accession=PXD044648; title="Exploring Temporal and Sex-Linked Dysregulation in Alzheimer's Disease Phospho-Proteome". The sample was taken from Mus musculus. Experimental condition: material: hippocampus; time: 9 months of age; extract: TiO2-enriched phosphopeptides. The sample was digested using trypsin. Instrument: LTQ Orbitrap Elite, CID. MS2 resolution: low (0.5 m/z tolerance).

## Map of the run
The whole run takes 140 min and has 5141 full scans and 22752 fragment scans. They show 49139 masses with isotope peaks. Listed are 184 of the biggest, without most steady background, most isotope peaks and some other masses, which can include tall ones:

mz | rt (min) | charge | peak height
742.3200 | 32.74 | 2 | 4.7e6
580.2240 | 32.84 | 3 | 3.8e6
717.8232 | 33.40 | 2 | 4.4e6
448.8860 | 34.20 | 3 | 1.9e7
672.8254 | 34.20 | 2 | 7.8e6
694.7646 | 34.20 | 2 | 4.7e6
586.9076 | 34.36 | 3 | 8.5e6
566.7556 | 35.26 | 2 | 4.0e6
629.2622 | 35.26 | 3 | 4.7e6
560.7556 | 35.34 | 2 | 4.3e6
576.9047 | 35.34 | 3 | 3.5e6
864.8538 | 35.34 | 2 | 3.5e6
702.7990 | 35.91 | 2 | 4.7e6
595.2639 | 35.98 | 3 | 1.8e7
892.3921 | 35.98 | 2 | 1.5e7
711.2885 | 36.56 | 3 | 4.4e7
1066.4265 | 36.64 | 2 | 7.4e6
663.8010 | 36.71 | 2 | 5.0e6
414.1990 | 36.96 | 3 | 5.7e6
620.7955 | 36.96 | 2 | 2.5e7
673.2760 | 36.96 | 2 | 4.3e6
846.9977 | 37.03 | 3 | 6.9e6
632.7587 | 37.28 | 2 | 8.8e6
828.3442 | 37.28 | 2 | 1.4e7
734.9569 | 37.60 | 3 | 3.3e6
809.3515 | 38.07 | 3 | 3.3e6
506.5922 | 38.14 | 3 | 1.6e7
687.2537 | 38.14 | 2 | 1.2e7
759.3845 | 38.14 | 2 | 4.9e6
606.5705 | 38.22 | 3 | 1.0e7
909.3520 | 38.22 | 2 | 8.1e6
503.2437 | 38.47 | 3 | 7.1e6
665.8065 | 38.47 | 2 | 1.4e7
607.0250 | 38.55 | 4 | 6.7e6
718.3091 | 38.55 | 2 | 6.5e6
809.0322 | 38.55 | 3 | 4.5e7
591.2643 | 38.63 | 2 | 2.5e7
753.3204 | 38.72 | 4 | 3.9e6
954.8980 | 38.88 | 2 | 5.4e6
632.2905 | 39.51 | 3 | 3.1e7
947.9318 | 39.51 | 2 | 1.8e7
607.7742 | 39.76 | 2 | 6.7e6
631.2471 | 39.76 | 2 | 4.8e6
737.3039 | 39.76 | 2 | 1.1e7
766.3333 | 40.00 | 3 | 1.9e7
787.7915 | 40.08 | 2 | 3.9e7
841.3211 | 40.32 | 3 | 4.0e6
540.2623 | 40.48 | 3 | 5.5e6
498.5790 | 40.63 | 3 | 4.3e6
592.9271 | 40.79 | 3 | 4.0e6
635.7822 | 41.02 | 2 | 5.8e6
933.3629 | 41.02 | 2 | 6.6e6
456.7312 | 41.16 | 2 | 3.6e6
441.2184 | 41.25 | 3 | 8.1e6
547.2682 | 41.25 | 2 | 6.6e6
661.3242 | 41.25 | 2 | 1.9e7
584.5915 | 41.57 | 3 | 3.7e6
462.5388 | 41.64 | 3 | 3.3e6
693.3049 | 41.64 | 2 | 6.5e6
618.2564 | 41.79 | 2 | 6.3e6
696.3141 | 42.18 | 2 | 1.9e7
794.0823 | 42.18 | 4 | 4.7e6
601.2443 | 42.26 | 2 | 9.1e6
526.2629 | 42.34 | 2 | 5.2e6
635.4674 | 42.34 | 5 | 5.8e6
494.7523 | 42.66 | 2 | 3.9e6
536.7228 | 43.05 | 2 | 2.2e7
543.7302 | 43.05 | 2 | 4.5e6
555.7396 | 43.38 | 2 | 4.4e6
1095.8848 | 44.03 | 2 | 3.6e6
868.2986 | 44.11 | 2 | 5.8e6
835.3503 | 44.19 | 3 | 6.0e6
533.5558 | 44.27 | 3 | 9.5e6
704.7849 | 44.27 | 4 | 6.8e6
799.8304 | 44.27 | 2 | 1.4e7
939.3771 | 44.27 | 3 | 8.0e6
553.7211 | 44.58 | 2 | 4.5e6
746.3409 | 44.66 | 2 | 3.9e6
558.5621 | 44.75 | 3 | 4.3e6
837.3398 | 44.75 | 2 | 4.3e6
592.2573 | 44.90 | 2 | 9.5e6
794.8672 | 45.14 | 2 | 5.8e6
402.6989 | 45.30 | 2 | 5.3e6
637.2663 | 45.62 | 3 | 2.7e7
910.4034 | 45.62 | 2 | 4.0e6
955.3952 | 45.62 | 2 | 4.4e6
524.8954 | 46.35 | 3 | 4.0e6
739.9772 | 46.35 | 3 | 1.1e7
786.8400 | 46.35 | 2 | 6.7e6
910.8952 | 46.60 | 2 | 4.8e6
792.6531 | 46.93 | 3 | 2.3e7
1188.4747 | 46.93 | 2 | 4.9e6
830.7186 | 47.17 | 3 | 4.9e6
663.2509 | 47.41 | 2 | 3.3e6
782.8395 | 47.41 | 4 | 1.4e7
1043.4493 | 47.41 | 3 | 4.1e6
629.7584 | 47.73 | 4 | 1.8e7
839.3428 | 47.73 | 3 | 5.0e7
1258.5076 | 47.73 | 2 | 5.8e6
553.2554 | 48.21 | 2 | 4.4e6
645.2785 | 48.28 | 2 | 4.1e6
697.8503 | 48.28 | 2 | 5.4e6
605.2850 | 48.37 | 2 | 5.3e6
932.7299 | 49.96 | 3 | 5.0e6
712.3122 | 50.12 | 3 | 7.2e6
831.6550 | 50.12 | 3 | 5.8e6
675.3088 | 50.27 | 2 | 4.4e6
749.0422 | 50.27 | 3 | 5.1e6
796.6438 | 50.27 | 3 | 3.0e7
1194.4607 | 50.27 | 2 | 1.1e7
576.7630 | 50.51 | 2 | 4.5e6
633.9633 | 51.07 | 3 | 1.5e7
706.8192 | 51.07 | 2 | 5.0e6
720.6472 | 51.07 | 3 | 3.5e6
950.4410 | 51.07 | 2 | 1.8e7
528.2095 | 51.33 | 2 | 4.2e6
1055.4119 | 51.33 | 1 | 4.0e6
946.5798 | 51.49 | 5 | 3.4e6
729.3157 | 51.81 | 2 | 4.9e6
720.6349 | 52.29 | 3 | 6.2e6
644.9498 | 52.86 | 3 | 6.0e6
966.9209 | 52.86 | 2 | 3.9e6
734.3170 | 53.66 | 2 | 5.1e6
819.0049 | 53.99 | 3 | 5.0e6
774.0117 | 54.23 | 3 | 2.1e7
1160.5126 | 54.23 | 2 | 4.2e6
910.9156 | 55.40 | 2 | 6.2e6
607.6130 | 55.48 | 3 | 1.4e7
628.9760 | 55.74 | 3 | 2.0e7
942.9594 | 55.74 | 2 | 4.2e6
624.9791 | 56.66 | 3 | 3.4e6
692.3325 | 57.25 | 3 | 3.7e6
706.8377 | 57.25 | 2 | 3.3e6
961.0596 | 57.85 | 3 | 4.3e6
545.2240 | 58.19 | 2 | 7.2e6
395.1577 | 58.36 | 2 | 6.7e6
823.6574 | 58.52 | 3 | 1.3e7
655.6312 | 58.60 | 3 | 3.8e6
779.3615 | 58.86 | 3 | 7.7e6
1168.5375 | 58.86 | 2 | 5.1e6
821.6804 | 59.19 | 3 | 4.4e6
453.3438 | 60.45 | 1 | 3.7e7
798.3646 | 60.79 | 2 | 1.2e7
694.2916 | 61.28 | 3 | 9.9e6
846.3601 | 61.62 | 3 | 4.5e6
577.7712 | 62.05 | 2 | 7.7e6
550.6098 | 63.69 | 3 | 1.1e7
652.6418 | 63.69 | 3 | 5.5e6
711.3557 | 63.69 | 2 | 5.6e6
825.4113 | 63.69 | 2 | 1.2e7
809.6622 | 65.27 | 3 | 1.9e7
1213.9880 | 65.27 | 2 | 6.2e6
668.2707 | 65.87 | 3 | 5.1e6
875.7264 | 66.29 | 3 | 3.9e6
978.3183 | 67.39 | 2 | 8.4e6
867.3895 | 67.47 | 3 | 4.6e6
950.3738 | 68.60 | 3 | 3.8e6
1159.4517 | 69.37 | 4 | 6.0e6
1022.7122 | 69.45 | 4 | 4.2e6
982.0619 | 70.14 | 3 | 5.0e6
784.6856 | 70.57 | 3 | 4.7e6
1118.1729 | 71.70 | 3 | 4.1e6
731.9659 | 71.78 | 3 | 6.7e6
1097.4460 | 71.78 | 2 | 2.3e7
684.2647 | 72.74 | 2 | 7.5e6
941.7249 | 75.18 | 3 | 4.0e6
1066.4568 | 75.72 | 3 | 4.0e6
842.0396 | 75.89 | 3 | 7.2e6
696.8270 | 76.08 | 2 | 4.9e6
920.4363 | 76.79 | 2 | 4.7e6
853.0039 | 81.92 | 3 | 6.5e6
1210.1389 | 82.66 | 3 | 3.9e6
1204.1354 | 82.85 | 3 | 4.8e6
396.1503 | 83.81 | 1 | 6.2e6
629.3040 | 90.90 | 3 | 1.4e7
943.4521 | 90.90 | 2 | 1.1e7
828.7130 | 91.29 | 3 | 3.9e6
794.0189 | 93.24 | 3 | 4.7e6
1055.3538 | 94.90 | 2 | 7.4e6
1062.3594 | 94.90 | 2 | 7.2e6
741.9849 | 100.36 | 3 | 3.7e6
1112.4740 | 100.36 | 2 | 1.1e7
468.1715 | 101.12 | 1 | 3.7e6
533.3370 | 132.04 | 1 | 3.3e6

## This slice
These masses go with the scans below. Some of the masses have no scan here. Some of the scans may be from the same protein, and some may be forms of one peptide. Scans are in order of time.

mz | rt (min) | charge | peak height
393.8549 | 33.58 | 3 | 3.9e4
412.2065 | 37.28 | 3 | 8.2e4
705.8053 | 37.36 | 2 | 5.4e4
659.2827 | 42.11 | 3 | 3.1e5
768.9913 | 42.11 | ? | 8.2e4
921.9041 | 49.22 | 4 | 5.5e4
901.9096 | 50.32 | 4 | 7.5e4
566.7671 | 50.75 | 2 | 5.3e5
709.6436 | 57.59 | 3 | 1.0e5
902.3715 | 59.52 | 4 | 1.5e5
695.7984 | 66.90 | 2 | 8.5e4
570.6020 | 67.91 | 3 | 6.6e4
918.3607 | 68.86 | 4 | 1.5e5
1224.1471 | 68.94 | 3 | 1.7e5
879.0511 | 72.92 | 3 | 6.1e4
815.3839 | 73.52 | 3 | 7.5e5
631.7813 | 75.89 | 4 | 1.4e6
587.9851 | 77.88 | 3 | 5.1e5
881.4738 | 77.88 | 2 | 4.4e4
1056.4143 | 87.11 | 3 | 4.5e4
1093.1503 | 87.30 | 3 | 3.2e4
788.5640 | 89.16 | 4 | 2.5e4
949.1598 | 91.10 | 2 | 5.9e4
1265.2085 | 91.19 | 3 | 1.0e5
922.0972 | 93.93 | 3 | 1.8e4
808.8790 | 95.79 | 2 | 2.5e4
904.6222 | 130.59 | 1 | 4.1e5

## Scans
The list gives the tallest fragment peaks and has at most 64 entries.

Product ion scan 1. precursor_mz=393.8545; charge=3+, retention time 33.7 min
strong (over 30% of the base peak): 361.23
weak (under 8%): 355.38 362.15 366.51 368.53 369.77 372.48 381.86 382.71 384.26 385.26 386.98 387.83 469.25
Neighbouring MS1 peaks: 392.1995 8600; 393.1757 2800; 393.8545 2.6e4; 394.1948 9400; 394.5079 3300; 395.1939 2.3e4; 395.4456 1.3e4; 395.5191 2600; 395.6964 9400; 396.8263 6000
Proposed sequence: EEEFQEAIGK, 60%
From: IQ and AAA domain-containing protein 1-like (Iqca1l, A6H690), if the peptide is right
Ions assigned: none made

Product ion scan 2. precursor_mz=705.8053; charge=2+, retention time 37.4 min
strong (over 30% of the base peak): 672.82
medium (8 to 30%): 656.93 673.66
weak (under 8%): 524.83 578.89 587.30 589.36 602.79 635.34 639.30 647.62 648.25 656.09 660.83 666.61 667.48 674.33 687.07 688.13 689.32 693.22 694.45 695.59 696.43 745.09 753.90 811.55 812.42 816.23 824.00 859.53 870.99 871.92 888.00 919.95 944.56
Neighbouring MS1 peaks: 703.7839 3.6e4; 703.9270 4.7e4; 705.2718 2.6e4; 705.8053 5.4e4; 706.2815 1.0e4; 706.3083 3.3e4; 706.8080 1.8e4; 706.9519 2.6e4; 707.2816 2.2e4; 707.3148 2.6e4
Proposed sequence: SS[Phospho]PGSVAASPSGGGGR, 55%; else S[Phospho]SPGSVAASPSGGGGR, 30%
From: Oxysterol-binding protein-related protein 10 (Osbpl10, S4R1M9)
Ions assigned (first sequence): y_14²⁺ at 578.89, b_8-H3PO4 at 639.30, b_7-H2O at 648.25, precursor-H3PO4²⁺ at 656.93, y_8 at 674.33

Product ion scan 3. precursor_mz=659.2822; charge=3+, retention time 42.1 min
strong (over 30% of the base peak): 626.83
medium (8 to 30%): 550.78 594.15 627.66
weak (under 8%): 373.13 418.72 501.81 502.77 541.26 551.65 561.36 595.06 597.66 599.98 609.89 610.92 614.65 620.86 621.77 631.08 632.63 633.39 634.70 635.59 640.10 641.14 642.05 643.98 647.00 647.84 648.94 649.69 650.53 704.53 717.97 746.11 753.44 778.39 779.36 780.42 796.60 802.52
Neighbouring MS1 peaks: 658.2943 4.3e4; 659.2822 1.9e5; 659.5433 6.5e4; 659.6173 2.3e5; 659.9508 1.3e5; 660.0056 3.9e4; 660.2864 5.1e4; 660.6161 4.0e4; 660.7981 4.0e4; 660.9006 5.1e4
Proposed sequence: RLPSSPAS[Phospho]PS[Phospho]PKGT[Phospho]PEK, 55%; else RLPSS[Phospho]PASPS[Phospho]PKGT[Phospho]PEK, 25%; else RLPS[Phospho]SPASPS[Phospho]PKGT[Phospho]PEK, 10%
From: Band 4.1-like protein 1 (Epb41l1, Q9Z2H5)
Ions assigned (first sequence): y_9-H3PO4²⁺ at 501.81, y_9²⁺ at 550.78, y_5-NH3 at 594.15, y_5-NH3 M+1 at 595.06, y_11-H3PO4²⁺ at 620.86, precursor-H3PO4³⁺ at 626.83, b_8-H3PO4 at 778.39, b_8-H3PO4 M+1 at 779.36

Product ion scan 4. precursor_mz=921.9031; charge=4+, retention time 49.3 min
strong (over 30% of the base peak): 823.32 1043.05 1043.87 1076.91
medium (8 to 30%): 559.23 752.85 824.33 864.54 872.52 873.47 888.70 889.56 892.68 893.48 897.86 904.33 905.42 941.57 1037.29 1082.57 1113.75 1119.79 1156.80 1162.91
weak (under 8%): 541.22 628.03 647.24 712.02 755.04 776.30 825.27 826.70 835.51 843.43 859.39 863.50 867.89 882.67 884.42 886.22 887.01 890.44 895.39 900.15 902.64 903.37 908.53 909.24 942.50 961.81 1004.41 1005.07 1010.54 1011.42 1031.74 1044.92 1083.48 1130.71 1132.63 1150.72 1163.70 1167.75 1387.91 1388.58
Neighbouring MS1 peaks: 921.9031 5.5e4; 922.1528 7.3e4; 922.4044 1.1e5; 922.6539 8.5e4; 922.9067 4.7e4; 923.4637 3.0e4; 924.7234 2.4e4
Proposed sequence: AQEETPQQPEAAAAVTT[Phospho]PVT[Phospho]PAGHSHPETNSNEK, 55%; else AQEETPQQPEAAAAVT[Phospho]TPVT[Phospho]PAGHSHPETNSNEK, 15%; else AQEETPQQPEAAAAVTT[Phospho]PVTPAGHSHPETNS[Phospho]NEK, 5%; else AQEET[Phospho]PQQPEAAAAVTTPVT[Phospho]PAGHSHPETNSNEK, 5%
From: Band 4.1-like protein 1 (Epb41l1, Q9Z2H5), if the peptide is right
Ions assigned (first sequence): b_5-H2O at 541.22, b_5 at 559.23, y_14²⁺ at 752.85, b_8-NH3 at 895.39, precursor-H3PO4⁴⁺ at 897.86, y_17²⁺ at 941.57, y_29³⁺ at 1043.05, y_30³⁺ at 1076.91, y_19²⁺ at 1082.57, y_31³⁺ at 1119.79, y_32³⁺ at 1162.91, y_21²⁺ at 1167.75

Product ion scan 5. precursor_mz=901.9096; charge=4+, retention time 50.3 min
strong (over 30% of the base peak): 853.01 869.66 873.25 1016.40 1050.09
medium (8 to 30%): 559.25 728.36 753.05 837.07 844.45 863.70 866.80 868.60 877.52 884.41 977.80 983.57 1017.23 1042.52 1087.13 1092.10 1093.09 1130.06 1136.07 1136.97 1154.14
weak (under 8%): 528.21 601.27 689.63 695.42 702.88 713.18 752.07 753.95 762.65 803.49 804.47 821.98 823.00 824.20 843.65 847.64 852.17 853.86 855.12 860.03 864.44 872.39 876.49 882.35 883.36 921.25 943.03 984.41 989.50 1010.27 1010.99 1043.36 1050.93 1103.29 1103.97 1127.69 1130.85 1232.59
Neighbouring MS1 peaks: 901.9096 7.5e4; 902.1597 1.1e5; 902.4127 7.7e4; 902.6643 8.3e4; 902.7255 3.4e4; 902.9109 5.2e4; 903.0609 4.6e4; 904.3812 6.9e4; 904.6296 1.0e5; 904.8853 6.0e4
Proposed sequence: AQEETPQQPEAAAAVTT[Phospho]PVTPAGHSHPETNSNEK, 65%; else AQEETPQQPEAAAAVT[Phospho]TPVTPAGHSHPETNSNEK, 10%; else AQEET[Phospho]PQQPEAAAAVTTPVTPAGHSHPETNSNEK, 5%
From: Band 4.1-like protein 1 (Epb41l1, Q9Z2H5)
Ions assigned (first sequence): b_5 at 559.25, y_20³⁺ at 728.36, y_14²⁺ at 753.05, y_16²⁺ at 853.01, precursor-H3PO4⁴⁺ at 877.52, a_8 at 884.41, y_29³⁺ at 1016.40, y_19²⁺ at 1042.52, y_30³⁺ at 1050.09, y_20²⁺ at 1092.10, y_31³⁺ at 1093.09, y_21²⁺ at 1127.69, y_32³⁺ at 1136.07

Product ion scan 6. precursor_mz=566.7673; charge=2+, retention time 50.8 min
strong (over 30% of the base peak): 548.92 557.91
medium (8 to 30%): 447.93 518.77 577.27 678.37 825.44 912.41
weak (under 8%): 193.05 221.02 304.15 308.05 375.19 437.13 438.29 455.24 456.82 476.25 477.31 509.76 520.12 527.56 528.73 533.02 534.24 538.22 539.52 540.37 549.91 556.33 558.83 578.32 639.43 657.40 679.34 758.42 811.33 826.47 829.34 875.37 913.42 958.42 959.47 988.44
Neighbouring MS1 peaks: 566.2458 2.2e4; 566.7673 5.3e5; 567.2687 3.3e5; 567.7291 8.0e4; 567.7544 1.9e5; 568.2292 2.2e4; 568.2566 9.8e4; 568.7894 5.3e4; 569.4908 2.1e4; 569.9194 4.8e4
Proposed sequence: GYSFTTTAER, 99%
From: Actin, cytoplasmic 2 (Actg1, P63260) (or a close relative)
Ions assigned: a_2 at 193.05, b_2 at 221.02, y_2 at 304.15, b_3 at 308.05, y_3 at 375.19, b_4-H2O at 437.13, b_4-H2O M+1 at 438.29, y_8-H2O²⁺ at 447.93, y_8²⁺ at 456.82, y_4 at 476.25, y_4 M+1 at 477.31, b_5 at 556.33, precursor-H2O²⁺ at 557.91, y_5 at 577.27, y_5 M+1 at 578.32, b_6 at 657.40, y_6 at 678.37, y_6 M+1 at 679.34, b_7 at 758.42, b_8-H2O at 811.33, y_7 at 825.44, y_7 M+1 at 826.47, b_8 at 829.34, y_8 at 912.41, y_8 M+1 at 913.42, b_9 at 958.42, b_9 M+1 at 959.47

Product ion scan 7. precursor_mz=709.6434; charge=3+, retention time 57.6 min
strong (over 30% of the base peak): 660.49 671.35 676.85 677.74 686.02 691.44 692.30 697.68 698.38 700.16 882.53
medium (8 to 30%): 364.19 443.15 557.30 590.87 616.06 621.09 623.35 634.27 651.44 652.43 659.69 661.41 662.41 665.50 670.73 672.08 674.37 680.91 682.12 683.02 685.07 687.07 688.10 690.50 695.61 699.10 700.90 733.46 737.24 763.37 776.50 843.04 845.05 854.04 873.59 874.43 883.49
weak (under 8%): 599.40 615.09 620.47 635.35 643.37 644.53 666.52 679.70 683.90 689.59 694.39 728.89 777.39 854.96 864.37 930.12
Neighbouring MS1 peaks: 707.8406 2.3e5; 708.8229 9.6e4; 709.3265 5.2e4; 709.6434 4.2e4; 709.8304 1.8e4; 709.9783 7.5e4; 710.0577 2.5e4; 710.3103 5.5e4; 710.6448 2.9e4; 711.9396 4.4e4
Proposed sequence: SYLGPGSTS[Phospho]PLDNSNNPNGR, 90%
From: Sodium-dependent neutral amino acid transporter SLC6A17 (Slc6a17, Q8BJI1)
Ions assigned: b_3 at 364.19, y_4 at 443.15, y_5 at 557.30, y_11²⁺ at 599.40, y_6 at 671.35, precursor-H3PO4³⁺ at 676.85, y_12²⁺ at 683.02, b_14²⁺ at 728.89, y_13²⁺ at 733.46, b_8 at 763.37, b_16²⁺ at 843.04, y_16²⁺ at 854.04, y_17²⁺ at 882.53

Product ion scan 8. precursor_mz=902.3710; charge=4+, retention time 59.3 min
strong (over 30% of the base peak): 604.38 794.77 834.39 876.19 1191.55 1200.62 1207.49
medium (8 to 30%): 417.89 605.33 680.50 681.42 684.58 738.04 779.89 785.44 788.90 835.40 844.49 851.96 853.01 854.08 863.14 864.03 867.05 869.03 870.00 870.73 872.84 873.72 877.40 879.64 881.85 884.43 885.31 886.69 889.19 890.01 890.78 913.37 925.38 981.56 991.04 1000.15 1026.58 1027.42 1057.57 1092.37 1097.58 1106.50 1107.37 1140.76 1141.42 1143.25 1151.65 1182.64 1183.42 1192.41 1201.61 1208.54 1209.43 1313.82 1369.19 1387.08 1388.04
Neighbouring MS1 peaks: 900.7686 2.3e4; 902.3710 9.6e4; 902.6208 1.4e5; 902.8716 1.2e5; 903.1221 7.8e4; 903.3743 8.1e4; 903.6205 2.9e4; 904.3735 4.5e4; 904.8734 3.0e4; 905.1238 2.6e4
Proposed sequence: GPSS[Phospho]QEDESGGLEDSPDRGAC[Carbamidomethyl]STPEM[Oxidation]PQFESVK, 30%; else GPS[Phospho]SQEDESGGLEDSPDRGAC[Carbamidomethyl]STPEM[Oxidation]PQFESVK, 25%; else GPSSQEDESGGLEDS[Phospho]PDRGAC[Carbamidomethyl]STPEM[Oxidation]PQFESVK, 20%; else GPSSQEDES[Phospho]GGLEDSPDRGAC[Carbamidomethyl]STPEM[Oxidation]PQFESVK, 15%
From: Band 4.1-like protein 1 (Epb41l1, Q9Z2H5)
Ions assigned (first sequence): y_7²⁺ at 417.89, y_10²⁺ at 604.38, y_7 at 834.39, y_23³⁺ at 851.96, b_17²⁺ at 884.43, b_18-H3PO4²⁺ at 913.37, y_8 at 981.56, b_19²⁺ at 991.04, b_20²⁺ or y_18²⁺ at 1026.58, b_21-H3PO4²⁺ at 1057.57, b_21-H2O²⁺ at 1097.58, b_21²⁺ at 1106.50, b_23-H3PO4²⁺ or y_31³⁺ at 1151.65, b_23-H2O²⁺ or y_21²⁺ at 1191.55, b_23²⁺ at 1200.62, y_10 at 1207.49, y_10 M+1 at 1208.54, b_25²⁺ at 1313.82

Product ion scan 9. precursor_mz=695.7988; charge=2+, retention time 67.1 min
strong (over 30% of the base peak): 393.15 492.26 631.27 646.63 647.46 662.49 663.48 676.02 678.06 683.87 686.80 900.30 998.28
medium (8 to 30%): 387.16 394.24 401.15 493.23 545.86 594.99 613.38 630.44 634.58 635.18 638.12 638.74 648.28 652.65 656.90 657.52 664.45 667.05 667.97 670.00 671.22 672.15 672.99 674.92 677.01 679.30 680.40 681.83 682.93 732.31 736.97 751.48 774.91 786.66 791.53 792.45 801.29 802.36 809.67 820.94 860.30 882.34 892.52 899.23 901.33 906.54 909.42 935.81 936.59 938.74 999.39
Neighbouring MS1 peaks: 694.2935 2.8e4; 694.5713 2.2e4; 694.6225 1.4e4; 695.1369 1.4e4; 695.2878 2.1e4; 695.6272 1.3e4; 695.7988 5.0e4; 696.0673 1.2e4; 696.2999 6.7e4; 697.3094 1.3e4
Proposed sequence: SDS[Phospho]ETEGLVFAR, 80%; else S[Phospho]DSETEGLVFAR, 15%
From: a variant or close relative of Band 4.1-like protein 1 (Epb41l1, Q9Z2H5)
Ions assigned (first sequence): y_3 at 393.15, y_3 M+1 at 394.24, b_4-H3PO4 at 401.15, y_4 at 492.26, y_4 M+1 at 493.23, y_10²⁺ at 594.99, b_6-H3PO4 at 631.27, precursor-H3PO4²⁺ at 646.63, y_6 at 662.49, precursor-H2O²⁺ at 686.80, y_7 at 791.53, y_7 M+1 at 792.45, b_8-H3PO4 at 801.29, b_8-H3PO4 M+1 at 802.36, y_8 at 892.52, b_8 at 899.23, b_9-H3PO4 at 900.30, b_9-H3PO4 M+1 at 901.33, b_9 at 998.28, b_9 M+1 at 999.39

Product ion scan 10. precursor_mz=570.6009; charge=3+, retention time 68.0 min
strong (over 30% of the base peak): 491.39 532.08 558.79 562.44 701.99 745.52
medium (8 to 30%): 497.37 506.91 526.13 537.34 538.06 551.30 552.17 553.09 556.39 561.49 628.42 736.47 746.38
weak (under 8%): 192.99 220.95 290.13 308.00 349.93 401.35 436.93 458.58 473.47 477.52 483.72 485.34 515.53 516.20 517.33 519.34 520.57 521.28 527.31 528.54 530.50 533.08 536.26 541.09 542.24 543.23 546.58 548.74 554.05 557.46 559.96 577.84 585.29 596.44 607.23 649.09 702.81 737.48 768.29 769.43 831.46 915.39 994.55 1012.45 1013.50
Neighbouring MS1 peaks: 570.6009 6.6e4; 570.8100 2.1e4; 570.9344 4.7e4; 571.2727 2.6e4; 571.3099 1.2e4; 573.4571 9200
Relative to scan 6, the neutral mass is about 577.26 Da heavier. Shared peaks include that scan's b_2, b_3 and b_5. Moved by the same mass, divided by the ion's charge: scan 6's y_8²⁺ to 745.52 (y_12²⁺ here).
Proposed sequence: GYSFTTT[Phospho]AEREIVR, 65%; else GYSFTT[Phospho]TAEREIVR, 30%
From: Actin, cytoplasmic 2 (Actg1, P63260) (or a close relative)
Ions assigned (first sequence): b_2 at 220.95, b_3-H2O at 290.13, b_3 at 308.00, y_7²⁺ at 436.93, y_12-H2O³⁺ at 491.39, y_12³⁺ at 497.37, y_4 at 516.20, precursor-H3PO4³⁺ at 538.06, b_10-H3PO4²⁺ at 548.74, b_5 at 556.39, y_9²⁺ at 577.84, y_10²⁺ at 628.42, y_11²⁺ at 701.99, y_12-H2O²⁺ at 736.47, y_12²⁺ at 745.52, b_13²⁺ at 768.29

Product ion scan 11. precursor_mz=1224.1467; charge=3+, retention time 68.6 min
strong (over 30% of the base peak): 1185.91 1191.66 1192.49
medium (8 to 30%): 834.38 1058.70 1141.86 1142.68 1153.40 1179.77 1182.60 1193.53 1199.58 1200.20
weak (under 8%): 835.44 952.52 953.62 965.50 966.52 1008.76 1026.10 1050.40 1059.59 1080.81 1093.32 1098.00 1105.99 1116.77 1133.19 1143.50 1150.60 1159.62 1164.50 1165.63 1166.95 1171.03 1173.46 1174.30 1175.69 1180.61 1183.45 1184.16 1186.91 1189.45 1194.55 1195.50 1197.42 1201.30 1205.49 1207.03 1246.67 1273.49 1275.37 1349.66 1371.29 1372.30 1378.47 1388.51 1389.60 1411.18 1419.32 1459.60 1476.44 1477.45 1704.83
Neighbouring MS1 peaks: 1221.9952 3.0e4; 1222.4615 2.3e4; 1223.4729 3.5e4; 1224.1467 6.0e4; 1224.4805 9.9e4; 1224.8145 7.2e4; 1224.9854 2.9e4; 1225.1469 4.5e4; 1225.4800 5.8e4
Proposed sequence: GPSSQEDESGGLEDS[Phospho]PDRGAC[Carbamidomethyl]ST[Phospho]PEMPQFESVK, 60%; else GPSSQEDESGGLEDS[Phospho]PDRGAC[Carbamidomethyl]S[Phospho]TPEMPQFESVK, 30%
From: Band 4.1-like protein 1 (Epb41l1, Q9Z2H5)
Ions assigned (first sequence): y_7 at 834.38, y_16²⁺ at 952.52, y_8 at 965.50, y_8 M+1 at 966.52, y_18²⁺ at 1058.70, y_19²⁺ at 1141.86, y_20²⁺ at 1199.58, b_13 at 1273.49, b_14 at 1388.51, b_14 M+1 at 1389.60, y_12 at 1459.60

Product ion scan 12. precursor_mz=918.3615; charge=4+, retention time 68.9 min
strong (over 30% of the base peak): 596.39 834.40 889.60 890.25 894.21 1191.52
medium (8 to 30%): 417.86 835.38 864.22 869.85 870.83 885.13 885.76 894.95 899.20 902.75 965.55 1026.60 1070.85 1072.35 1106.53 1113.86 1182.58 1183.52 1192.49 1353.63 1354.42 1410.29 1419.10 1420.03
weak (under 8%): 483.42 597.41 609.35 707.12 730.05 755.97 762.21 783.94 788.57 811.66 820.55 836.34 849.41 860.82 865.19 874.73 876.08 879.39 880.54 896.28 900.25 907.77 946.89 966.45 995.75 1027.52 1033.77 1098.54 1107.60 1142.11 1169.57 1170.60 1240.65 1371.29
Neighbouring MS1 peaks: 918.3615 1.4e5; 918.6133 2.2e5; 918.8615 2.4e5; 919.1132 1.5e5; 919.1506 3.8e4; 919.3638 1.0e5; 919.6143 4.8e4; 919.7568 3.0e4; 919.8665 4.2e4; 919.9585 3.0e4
Proposed sequence: GPSSQEDESGGLEDS[Phospho]PDRGAC[Carbamidomethyl]ST[Phospho]PEMPQFESVK, 20%; else GPSS[Phospho]QEDESGGLEDS[Phospho]PDRGAC[Carbamidomethyl]STPEMPQFESVK, 10%; else GPSSQEDESGGLEDS[Phospho]PDRGAC[Carbamidomethyl]S[Phospho]TPEMPQFESVK, 10%; else GPS[Phospho]SQEDESGGLEDS[Phospho]PDRGAC[Carbamidomethyl]STPEMPQFESVK, 10%
From: Band 4.1-like protein 1 (Epb41l1, Q9Z2H5), if the peptide is right
Ions assigned (first sequence): y_7²⁺ at 417.86, y_8²⁺ at 483.42, y_10²⁺ at 596.39, y_5 at 609.35, y_7 at 834.40, precursor-H3PO4⁴⁺ at 894.21, b_9-H2O at 899.20, y_8 at 965.55, y_8 M+1 at 966.45, b_20²⁺ at 1026.60, y_28³⁺ at 1072.35, b_21²⁺ at 1106.53, y_19²⁺ at 1142.11, y_10 at 1191.52, y_10 M+1 at 1192.49, b_25²⁺ at 1353.63, b_26²⁺ at 1419.10

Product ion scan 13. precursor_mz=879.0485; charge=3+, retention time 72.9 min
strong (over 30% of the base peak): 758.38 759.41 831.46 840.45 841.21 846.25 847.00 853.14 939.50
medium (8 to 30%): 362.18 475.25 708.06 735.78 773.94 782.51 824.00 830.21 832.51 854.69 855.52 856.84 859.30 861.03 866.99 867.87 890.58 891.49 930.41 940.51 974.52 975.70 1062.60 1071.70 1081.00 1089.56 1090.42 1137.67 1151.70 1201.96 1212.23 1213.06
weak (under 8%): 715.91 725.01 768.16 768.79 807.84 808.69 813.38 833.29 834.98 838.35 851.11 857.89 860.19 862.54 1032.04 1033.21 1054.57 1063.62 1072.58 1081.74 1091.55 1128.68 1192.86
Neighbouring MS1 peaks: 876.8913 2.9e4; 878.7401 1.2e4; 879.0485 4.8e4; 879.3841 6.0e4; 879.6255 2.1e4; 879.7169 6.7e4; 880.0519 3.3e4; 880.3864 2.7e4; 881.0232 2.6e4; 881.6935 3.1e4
Proposed sequence: LVDAIC[Carbamidomethyl]DKMS[Phospho]DSMDTDPSVLGASK, 75%; else LVDAIC[Carbamidomethyl]DKMSDS[Phospho]MDTDPSVLGASK, 20%
From: Ras-related protein Rab-3B (Rab3b, Q9CZT8)
Ions assigned (first sequence): y_4 at 362.18, y_5 at 475.25, b_13-H3PO4²⁺ at 725.01, y_8 at 758.38, y_8 M+1 at 759.41, b_13²⁺ at 773.94, b_14-H3PO4²⁺ at 782.51, b_14²⁺ at 831.46, precursor-H3PO4³⁺ at 846.25, y_16²⁺ at 861.03, b_16-H3PO4²⁺ at 890.58, b_16-H2O²⁺ at 930.41, b_16²⁺ at 939.50, y_10 at 974.52, y_10 M+1 at 975.70, b_19-H3PO4²⁺ at 1032.04, y_19²⁺ at 1062.60, b_19²⁺ at 1081.00, y_11 at 1089.56, y_11 M+1 at 1090.42, b_20²⁺ at 1137.67, b_22²⁺ at 1201.96, y_22²⁺ at 1212.23

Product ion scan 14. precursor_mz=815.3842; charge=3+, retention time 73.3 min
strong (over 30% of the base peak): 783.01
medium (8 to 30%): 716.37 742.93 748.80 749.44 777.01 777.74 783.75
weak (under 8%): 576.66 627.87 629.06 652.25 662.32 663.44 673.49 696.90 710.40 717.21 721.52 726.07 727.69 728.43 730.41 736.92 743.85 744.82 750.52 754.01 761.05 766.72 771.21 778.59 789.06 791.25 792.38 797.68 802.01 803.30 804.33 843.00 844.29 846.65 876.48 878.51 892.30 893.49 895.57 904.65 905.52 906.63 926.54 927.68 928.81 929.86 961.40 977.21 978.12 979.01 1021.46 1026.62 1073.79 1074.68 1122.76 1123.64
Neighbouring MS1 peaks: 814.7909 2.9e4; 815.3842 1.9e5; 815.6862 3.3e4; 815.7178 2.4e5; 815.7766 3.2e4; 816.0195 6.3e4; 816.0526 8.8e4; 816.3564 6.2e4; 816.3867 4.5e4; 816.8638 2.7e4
Proposed sequence: SLPELDRDKSDS[Phospho]ETEGLVFAR, 75%; else SLPELDRDKS[Phospho]DSETEGLVFAR, 25%
From: a variant or close relative of Band 4.1-like protein 1 (Epb41l1, Q9Z2H5)
Ions assigned (first sequence): y_6 at 662.32, y_18³⁺ at 716.37, b_13-H3PO4²⁺ at 727.69, y_19-H2O³⁺ or y_19-NH3³⁺ at 742.93, y_19³⁺ at 748.80, b_13²⁺ at 777.01, precursor-H3PO4³⁺ at 783.01, y_7 at 791.25, y_8 at 892.30, y_8 M+1 at 893.49

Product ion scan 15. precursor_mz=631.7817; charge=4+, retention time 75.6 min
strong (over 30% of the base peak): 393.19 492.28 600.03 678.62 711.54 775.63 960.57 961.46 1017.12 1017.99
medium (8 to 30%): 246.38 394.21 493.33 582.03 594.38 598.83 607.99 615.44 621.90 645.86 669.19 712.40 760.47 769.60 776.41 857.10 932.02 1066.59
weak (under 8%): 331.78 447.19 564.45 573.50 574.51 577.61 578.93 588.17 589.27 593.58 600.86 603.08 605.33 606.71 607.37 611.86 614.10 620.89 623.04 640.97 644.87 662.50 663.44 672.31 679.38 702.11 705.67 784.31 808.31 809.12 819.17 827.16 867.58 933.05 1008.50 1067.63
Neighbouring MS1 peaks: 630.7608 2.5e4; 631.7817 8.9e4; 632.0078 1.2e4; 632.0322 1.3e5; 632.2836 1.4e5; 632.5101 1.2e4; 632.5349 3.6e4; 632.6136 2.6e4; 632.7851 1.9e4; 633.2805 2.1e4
Proposed sequence: S[Phospho]LPELDRDKSDSET[Phospho]EGLVFAR, 45%; else S[Phospho]LPELDRDKSDS[Phospho]ETEGLVFAR, 20%; else SLPELDRDKS[Phospho]DSET[Phospho]EGLVFAR, 15%; else S[Phospho]LPELDRDKS[Phospho]DSETEGLVFAR, 10%
From: a variant or close relative of Band 4.1-like protein 1 (Epb41l1, Q9Z2H5)
Ions assigned (first sequence): y_2 at 246.38, y_3 at 393.19, y_3 M+1 at 394.21, y_4 at 492.28, y_4 M+1 at 493.33, y_5 at 605.33, b_15³⁺ at 621.90, b_17-H3PO4³⁺ at 645.86, y_6 at 662.50, b_11²⁺ at 669.19, b_17³⁺ or b_18-H3PO4³⁺ at 678.62, b_18³⁺ at 711.54, b_14²⁺ at 867.58, b_15²⁺ at 932.02, b_16²⁺ at 960.57, b_17²⁺ at 1017.12, b_18²⁺ at 1066.59

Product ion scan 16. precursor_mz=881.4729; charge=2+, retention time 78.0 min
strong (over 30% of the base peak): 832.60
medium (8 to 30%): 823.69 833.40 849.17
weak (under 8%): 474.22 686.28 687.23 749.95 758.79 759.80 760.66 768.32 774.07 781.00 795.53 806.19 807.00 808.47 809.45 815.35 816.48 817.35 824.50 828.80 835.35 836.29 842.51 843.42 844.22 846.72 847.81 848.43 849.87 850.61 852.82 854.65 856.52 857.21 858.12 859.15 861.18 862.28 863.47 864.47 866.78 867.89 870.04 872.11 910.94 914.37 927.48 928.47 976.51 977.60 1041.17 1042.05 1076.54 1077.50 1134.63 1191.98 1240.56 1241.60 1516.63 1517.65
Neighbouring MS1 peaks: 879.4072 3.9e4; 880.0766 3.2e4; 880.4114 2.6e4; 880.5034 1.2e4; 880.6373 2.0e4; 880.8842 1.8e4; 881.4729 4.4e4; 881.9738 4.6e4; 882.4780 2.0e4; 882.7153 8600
Proposed sequence: KLS[Phospho]LPTDLKPDLDVK, 95%; else KLSLPT[Phospho]DLKPDLDVK, 5%
From: Syntaxin-binding protein 5 (Stxbp5, Q8K400)
Ions assigned (first sequence): y_4 at 474.22, y_6 at 686.28, y_6 M+1 at 687.23, precursor-H3PO4²⁺ at 832.60, b_7 at 835.35, b_7 M+1 at 836.29, b_8-H3PO4 at 850.61, y_8 at 927.48, y_8 M+1 at 928.47, b_9 at 1076.54, y_11 at 1240.56, y_11 M+1 at 1241.60, b_13 at 1516.63

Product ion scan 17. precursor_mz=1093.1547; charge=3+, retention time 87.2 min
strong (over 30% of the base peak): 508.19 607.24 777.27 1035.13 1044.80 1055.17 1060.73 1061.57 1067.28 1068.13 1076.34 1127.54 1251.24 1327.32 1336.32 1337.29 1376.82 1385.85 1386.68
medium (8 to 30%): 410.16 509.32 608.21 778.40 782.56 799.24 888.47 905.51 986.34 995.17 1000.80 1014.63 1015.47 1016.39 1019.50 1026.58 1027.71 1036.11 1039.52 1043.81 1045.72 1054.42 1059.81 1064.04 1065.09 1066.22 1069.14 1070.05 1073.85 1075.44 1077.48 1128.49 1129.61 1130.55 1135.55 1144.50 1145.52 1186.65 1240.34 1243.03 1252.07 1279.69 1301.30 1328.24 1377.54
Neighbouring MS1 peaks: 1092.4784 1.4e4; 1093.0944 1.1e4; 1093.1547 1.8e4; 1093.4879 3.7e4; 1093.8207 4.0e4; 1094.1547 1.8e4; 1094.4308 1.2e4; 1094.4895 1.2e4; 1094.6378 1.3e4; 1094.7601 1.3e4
Proposed sequence: QRADQSISEEPGWEEEEEELEGIVPS[Phospho]PK, 90%
From: BSD domain-containing protein 1 (Bsdc1, Q80Y55)
Ions assigned: y_4-H3PO4 at 410.16, y_4 at 508.19, y_5 at 607.24, y_5 M+1 at 608.21, y_7 at 777.27, y_7 M+1 at 778.40, b_7 at 799.24, y_8-H2O or y_15-H2O²⁺ at 888.47, b_17²⁺ at 1000.80, y_9 at 1019.50, precursor-H3PO4³⁺ at 1060.73, y_18²⁺ at 1067.28, b_10 at 1144.50, b_10 M+1 at 1145.52, b_20²⁺ at 1186.65, y_21²⁺ at 1240.34, b_21²⁺ at 1251.24, b_22²⁺ at 1279.69, b_23²⁺ at 1336.32, b_24-H2O²⁺ at 1376.82, b_24²⁺ at 1385.85

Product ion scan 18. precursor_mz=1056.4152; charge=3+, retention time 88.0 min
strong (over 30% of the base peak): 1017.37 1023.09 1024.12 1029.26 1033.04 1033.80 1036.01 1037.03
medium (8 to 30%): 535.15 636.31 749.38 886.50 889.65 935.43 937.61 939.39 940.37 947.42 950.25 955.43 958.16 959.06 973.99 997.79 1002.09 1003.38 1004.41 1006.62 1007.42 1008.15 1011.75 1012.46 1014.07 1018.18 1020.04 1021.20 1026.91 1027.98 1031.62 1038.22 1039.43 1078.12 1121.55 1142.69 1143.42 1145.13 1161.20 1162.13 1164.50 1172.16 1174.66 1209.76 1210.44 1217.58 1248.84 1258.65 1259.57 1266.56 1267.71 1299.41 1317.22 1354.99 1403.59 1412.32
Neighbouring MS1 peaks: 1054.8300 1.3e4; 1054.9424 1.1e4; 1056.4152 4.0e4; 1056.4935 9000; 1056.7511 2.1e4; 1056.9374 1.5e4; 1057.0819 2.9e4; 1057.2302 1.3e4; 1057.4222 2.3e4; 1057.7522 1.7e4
Proposed sequence: MNVPETMNEVLDM[Oxidation]S[Phospho]DDEGEDAITGDTDK, 70%; else MNVPETM[Oxidation]NEVLDMS[Phospho]DDEGEDAITGDTDK, 10%; else M[Oxidation]NVPETMNEVLDMS[Phospho]DDEGEDAITGDTDK, 10%
From: a variant or close relative of 480-kDa ankyrinG (Ank3, W6PPR4)
Ions assigned (first sequence): y_5 at 535.15, y_6 at 636.31, y_7 at 749.38, y_9 at 935.43, y_17²⁺ at 955.43, y_11 at 1121.55, b_21-H3PO4²⁺ at 1161.20, b_22-H3PO4²⁺ at 1217.58, y_22²⁺ at 1248.84, b_11 at 1258.65, b_22²⁺ at 1266.56, b_23²⁺ at 1317.22, y_25²⁺ at 1412.32

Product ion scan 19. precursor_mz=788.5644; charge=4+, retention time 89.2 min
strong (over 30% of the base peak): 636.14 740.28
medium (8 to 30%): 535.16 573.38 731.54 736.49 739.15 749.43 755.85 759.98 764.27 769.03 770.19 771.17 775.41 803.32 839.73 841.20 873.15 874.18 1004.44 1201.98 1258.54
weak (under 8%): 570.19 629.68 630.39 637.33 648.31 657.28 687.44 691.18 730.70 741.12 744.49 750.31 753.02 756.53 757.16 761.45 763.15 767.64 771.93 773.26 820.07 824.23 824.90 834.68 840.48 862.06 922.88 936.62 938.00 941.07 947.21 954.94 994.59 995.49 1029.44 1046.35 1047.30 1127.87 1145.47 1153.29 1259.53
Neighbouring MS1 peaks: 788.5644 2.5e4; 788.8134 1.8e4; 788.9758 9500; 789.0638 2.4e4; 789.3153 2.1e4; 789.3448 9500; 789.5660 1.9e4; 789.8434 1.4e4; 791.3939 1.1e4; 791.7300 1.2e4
Proposed sequence: MNVPETMNEVLDMS[Phospho]DDEGEDAITGDTDK, 90%
From: a variant or close relative of 480-kDa ankyrinG (Ank3, W6PPR4)
Ions assigned: y_5 at 535.16, b_10²⁺ at 573.38, y_6 at 636.14, y_6 M+1 at 637.33, y_7 at 749.43, y_7 M+1 at 750.31, precursor-H3PO4⁴⁺ at 764.27, y_15-H3PO4²⁺ at 775.41, b_7 at 803.32, y_15²⁺ at 824.23, y_18-H3PO4²⁺ at 954.94, b_9 at 1046.35, b_9 M+1 at 1047.30, b_10 at 1145.47, b_21²⁺ at 1201.98, b_11 at 1258.54, b_11 M+1 at 1259.53

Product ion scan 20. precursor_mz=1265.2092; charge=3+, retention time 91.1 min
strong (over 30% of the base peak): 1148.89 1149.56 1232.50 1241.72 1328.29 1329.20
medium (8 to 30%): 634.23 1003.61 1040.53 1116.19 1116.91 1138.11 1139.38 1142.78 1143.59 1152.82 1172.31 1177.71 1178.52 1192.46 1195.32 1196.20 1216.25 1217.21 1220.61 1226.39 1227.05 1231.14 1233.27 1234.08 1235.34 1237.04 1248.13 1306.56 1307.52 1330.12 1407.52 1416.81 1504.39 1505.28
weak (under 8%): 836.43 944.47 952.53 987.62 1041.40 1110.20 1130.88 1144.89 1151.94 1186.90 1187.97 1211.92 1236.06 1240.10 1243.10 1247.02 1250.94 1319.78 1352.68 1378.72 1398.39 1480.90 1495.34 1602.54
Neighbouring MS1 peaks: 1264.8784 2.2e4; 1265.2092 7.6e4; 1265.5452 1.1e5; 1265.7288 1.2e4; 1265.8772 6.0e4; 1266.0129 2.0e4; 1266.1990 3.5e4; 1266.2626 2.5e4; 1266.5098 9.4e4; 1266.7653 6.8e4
Proposed sequence: DFS[Phospho]PGDSPPGTPPASPLSSAWHAFPEEDSDSPQFR as its M+1 isotope, 45%; else DFSPGDS[Phospho]PPGTPPASPLSSAWHAFPEEDSDSPQFR as its M+1 isotope, 40%
From: TBC1 domain family member 4 (Tbc1d4, Q8BYJ6)
Ions assigned (first sequence): y_5 at 634.23, y_7 at 836.43, y_17²⁺ at 1003.61, b_11-H3PO4 at 1040.53, b_11-H3PO4 M+1 at 1041.40, y_20²⁺ at 1151.94, y_33³⁺ at 1177.71, y_10-NH3 at 1192.46, b_24-H3PO4²⁺ or y_21²⁺ at 1195.32, y_22²⁺ at 1231.14, precursor-H3PO4³⁺ at 1232.50, b_12 or b_24-H2O²⁺ at 1235.34, y_11 at 1306.56, y_11 M+1 at 1307.52, y_24²⁺ at 1328.29, y_25²⁺ at 1378.72, y_26²⁺ at 1407.52, y_28-H2O²⁺ at 1495.34, y_28²⁺ at 1504.39

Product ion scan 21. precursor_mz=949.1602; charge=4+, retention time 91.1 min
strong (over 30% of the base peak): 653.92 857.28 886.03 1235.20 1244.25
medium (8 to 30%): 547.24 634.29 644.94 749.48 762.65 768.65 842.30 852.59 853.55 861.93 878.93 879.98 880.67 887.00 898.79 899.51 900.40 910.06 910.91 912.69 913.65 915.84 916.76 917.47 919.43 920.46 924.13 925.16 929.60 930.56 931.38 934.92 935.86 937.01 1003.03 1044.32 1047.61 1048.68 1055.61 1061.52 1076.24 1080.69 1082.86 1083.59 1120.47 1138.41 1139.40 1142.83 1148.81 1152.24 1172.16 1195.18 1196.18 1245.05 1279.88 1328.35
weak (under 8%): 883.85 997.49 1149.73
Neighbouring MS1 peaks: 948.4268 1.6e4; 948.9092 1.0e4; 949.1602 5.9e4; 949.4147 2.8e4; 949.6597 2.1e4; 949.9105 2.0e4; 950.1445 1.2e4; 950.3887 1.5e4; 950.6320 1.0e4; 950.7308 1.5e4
Proposed sequence: DFSPGDS[Phospho]PPGTPPASPLSSAWHAFPEEDSDSPQFR as its M+1 isotope, 45%; else DFS[Phospho]PGDSPPGTPPASPLSSAWHAFPEEDSDSPQFR as its M+1 isotope, 40%
From: TBC1 domain family member 4 (Tbc1d4, Q8BYJ6)
Ions assigned (first sequence): y_4 at 547.24, y_5 at 634.29, y_11²⁺ at 653.92, y_6 at 749.48, y_24³⁺ at 886.03, b_11-H2O at 1120.47, b_11 at 1138.41, b_11 M+1 at 1139.40, y_20²⁺ at 1152.24, b_24-H3PO4²⁺ at 1195.18, b_24-H2O²⁺ or b_12 at 1235.20, b_24²⁺ at 1244.25, y_23²⁺ at 1279.88, y_24²⁺ at 1328.35

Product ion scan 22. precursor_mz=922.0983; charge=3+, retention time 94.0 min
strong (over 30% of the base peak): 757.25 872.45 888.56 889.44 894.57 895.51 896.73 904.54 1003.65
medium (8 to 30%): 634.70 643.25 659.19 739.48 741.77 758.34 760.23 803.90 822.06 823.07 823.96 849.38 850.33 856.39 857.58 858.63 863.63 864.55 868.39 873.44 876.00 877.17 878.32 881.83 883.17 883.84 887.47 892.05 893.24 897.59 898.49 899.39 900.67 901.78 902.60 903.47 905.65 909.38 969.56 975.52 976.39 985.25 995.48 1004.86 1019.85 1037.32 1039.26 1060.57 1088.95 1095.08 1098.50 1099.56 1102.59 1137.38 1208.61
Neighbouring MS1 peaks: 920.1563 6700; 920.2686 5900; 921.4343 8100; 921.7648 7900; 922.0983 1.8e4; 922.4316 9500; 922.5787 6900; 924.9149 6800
Proposed sequence: S[Phospho]SGTASSVAFT[Phospho]PLQGLEIVNPQAAEK as its M+2 isotope, 30%; else SSGTAS[Phospho]SVAFT[Phospho]PLQGLEIVNPQAAEK as its M+2 isotope, 15%; else SS[Phospho]GTASSVAFT[Phospho]PLQGLEIVNPQAAEK as its M+2 isotope, 15%; else SSGT[Phospho]ASSVAFT[Phospho]PLQGLEIVNPQAAEK as its M+2 isotope, 10%
From: U4/U6 small nuclear ribonucleoprotein Prp31 (Prpf31, Q8CCF0), if the peptide is right
Ions assigned (first sequence): b_13-H3PO4²⁺ or y_12²⁺ at 634.70, y_6 at 643.25, b_8 or y_7 at 757.25, y_15²⁺ at 803.90, y_8 at 856.39, y_8 M+1 at 857.58, y_16²⁺ at 894.57, y_9 at 969.56, y_18²⁺ or b_19²⁺ at 1003.65, b_20²⁺ at 1060.57, y_10 at 1098.50, b_23²⁺ at 1208.61

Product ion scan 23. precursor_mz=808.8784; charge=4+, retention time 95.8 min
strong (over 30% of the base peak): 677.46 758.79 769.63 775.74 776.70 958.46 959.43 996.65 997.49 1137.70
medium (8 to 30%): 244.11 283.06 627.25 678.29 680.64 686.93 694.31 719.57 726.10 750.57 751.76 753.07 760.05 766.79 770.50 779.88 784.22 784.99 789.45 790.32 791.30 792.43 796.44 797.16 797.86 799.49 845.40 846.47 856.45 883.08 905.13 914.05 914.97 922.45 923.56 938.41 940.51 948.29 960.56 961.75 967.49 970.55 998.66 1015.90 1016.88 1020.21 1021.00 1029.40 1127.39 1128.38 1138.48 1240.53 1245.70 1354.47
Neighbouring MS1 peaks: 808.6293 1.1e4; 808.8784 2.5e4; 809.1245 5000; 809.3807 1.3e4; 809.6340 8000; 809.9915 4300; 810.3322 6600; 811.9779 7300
Proposed sequence: TPDSLIAFIPGQPS[Phospho]PIPEVSEESEEEEPK as its M+1 isotope, 60%; else TPDSLIAFIPGQPSPIPEVS[Phospho]EESEEEEPK as its M+1 isotope, 15%; else TPDSLIAFIPGQPSPIPEVSEES[Phospho]EEEEPK as its M+1 isotope, 10%
From: 480-kDa ankyrinG (Ank3, W6PPR4)
Ions assigned (first sequence): y_2 at 244.11, b_6 at 627.25, b_14²⁺ at 753.07, precursor-H3PO4⁴⁺ at 784.22, b_8 at 845.40, b_8 M+1 at 846.47, b_9-H2O at 940.51, y_16²⁺ at 948.29, b_9 at 958.46, b_9 M+1 at 959.43, y_17²⁺ at 996.65, y_20²⁺ at 1137.70, b_12 at 1240.53

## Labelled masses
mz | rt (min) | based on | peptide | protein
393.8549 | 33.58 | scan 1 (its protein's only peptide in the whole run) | EEEFQEAIGK (uncertain) | Iqca1l, if the peptide is right (rests on one peptide)
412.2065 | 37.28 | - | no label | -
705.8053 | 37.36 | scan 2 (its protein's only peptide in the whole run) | SS[Phospho]PGSVAASPSGGGGR (site uncertain) | Osbpl10 (rests on one peptide)
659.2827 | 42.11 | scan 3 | RLPSSPAS[Phospho]PS[Phospho]PKGT[Phospho]PEK (site uncertain) | Epb41l1
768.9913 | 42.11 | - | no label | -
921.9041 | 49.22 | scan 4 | AQEETPQQPEAAAAVTT[Phospho]PVT[Phospho]PAGHSHPETNSNEK (uncertain) | Epb41l1, if the peptide is right
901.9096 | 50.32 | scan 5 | AQEETPQQPEAAAAVTT[Phospho]PVTPAGHSHPETNSNEK (site uncertain) | Epb41l1
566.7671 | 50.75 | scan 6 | GYSFTTTAER | Actg1 (or a close relative)
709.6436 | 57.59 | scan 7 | SYLGPGSTS[Phospho]PLDNSNNPNGR | Slc6a17
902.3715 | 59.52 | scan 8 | GPSS[Phospho]QEDESGGLEDSPDRGAC[Carbamidomethyl]STPEM[Oxidation]PQFESVK (site uncertain) | Epb41l1
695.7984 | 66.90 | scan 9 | SDS[Phospho]ETEGLVFAR (site uncertain) | a variant or close relative of Epb41l1
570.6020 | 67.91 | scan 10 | GYSFTTT[Phospho]AEREIVR (site uncertain) | Actg1 (or a close relative)
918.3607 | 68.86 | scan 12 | GPSSQEDESGGLEDS[Phospho]PDRGAC[Carbamidomethyl]ST[Phospho]PEMPQFESVK (only a guess) | Epb41l1, if the peptide is right
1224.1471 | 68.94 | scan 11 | GPSSQEDESGGLEDS[Phospho]PDRGAC[Carbamidomethyl]ST[Phospho]PEMPQFESVK (site uncertain) | Epb41l1
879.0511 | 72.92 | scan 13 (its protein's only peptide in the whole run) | LVDAIC[Carbamidomethyl]DKMS[Phospho]DSMDTDPSVLGASK (site uncertain) | Rab3b (rests on one peptide)
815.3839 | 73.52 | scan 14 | SLPELDRDKSDS[Phospho]ETEGLVFAR (site uncertain) | a variant or close relative of Epb41l1
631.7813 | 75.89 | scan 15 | S[Phospho]LPELDRDKSDSET[Phospho]EGLVFAR (site uncertain) | a variant or close relative of Epb41l1
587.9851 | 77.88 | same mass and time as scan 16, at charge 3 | KLS[Phospho]LPTDLKPDLDVK (site uncertain) | Stxbp5
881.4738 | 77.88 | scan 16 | KLS[Phospho]LPTDLKPDLDVK (site uncertain) | Stxbp5
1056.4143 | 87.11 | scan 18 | MNVPETMNEVLDM[Oxidation]S[Phospho]DDEGEDAITGDTDK (site uncertain) | a variant or close relative of Ank3
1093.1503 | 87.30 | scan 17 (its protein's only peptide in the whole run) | QRADQSISEEPGWEEEEEELEGIVPS[Phospho]PK | Bsdc1 (rests on one peptide)
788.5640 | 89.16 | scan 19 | MNVPETMNEVLDMS[Phospho]DDEGEDAITGDTDK | a variant or close relative of Ank3
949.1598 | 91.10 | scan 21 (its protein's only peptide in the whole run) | DFSPGDS[Phospho]PPGTPPASPLSSAWHAFPEEDSDSPQFR as its M+1 isotope (site uncertain) | Tbc1d4 (rests on one peptide)
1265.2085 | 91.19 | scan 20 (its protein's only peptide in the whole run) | DFS[Phospho]PGDSPPGTPPASPLSSAWHAFPEEDSDSPQFR as its M+1 isotope (site uncertain) | Tbc1d4 (rests on one peptide)
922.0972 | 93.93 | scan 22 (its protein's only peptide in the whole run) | S[Phospho]SGTASSVAFT[Phospho]PLQGLEIVNPQAAEK as its M+2 isotope (only a guess) | Prpf31, if the peptide is right (rests on one peptide)
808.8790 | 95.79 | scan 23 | TPDSLIAFIPGQPS[Phospho]PIPEVSEESEEEEPK as its M+1 isotope (site uncertain) | Ank3
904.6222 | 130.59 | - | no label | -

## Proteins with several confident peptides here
- Scans 3, 5, 8, 9, 11, 14 and 15: 5 peptides of Band 4.1-like protein 1 (Epb41l1, Q9Z2H5) or of its close relatives. Scans 4 and 12 may belong here too.
- Scans 6 and 10: 2 peptides of Actin, cytoplasmic 2 (Actg1, P63260). These scans cover residues 197-210 of its 375 residues. Each could also come from a close relative.
- Scans 18, 19 and 23: 2 peptides of 480-kDa ankyrinG (Ank3, W6PPR4) or of its close relatives.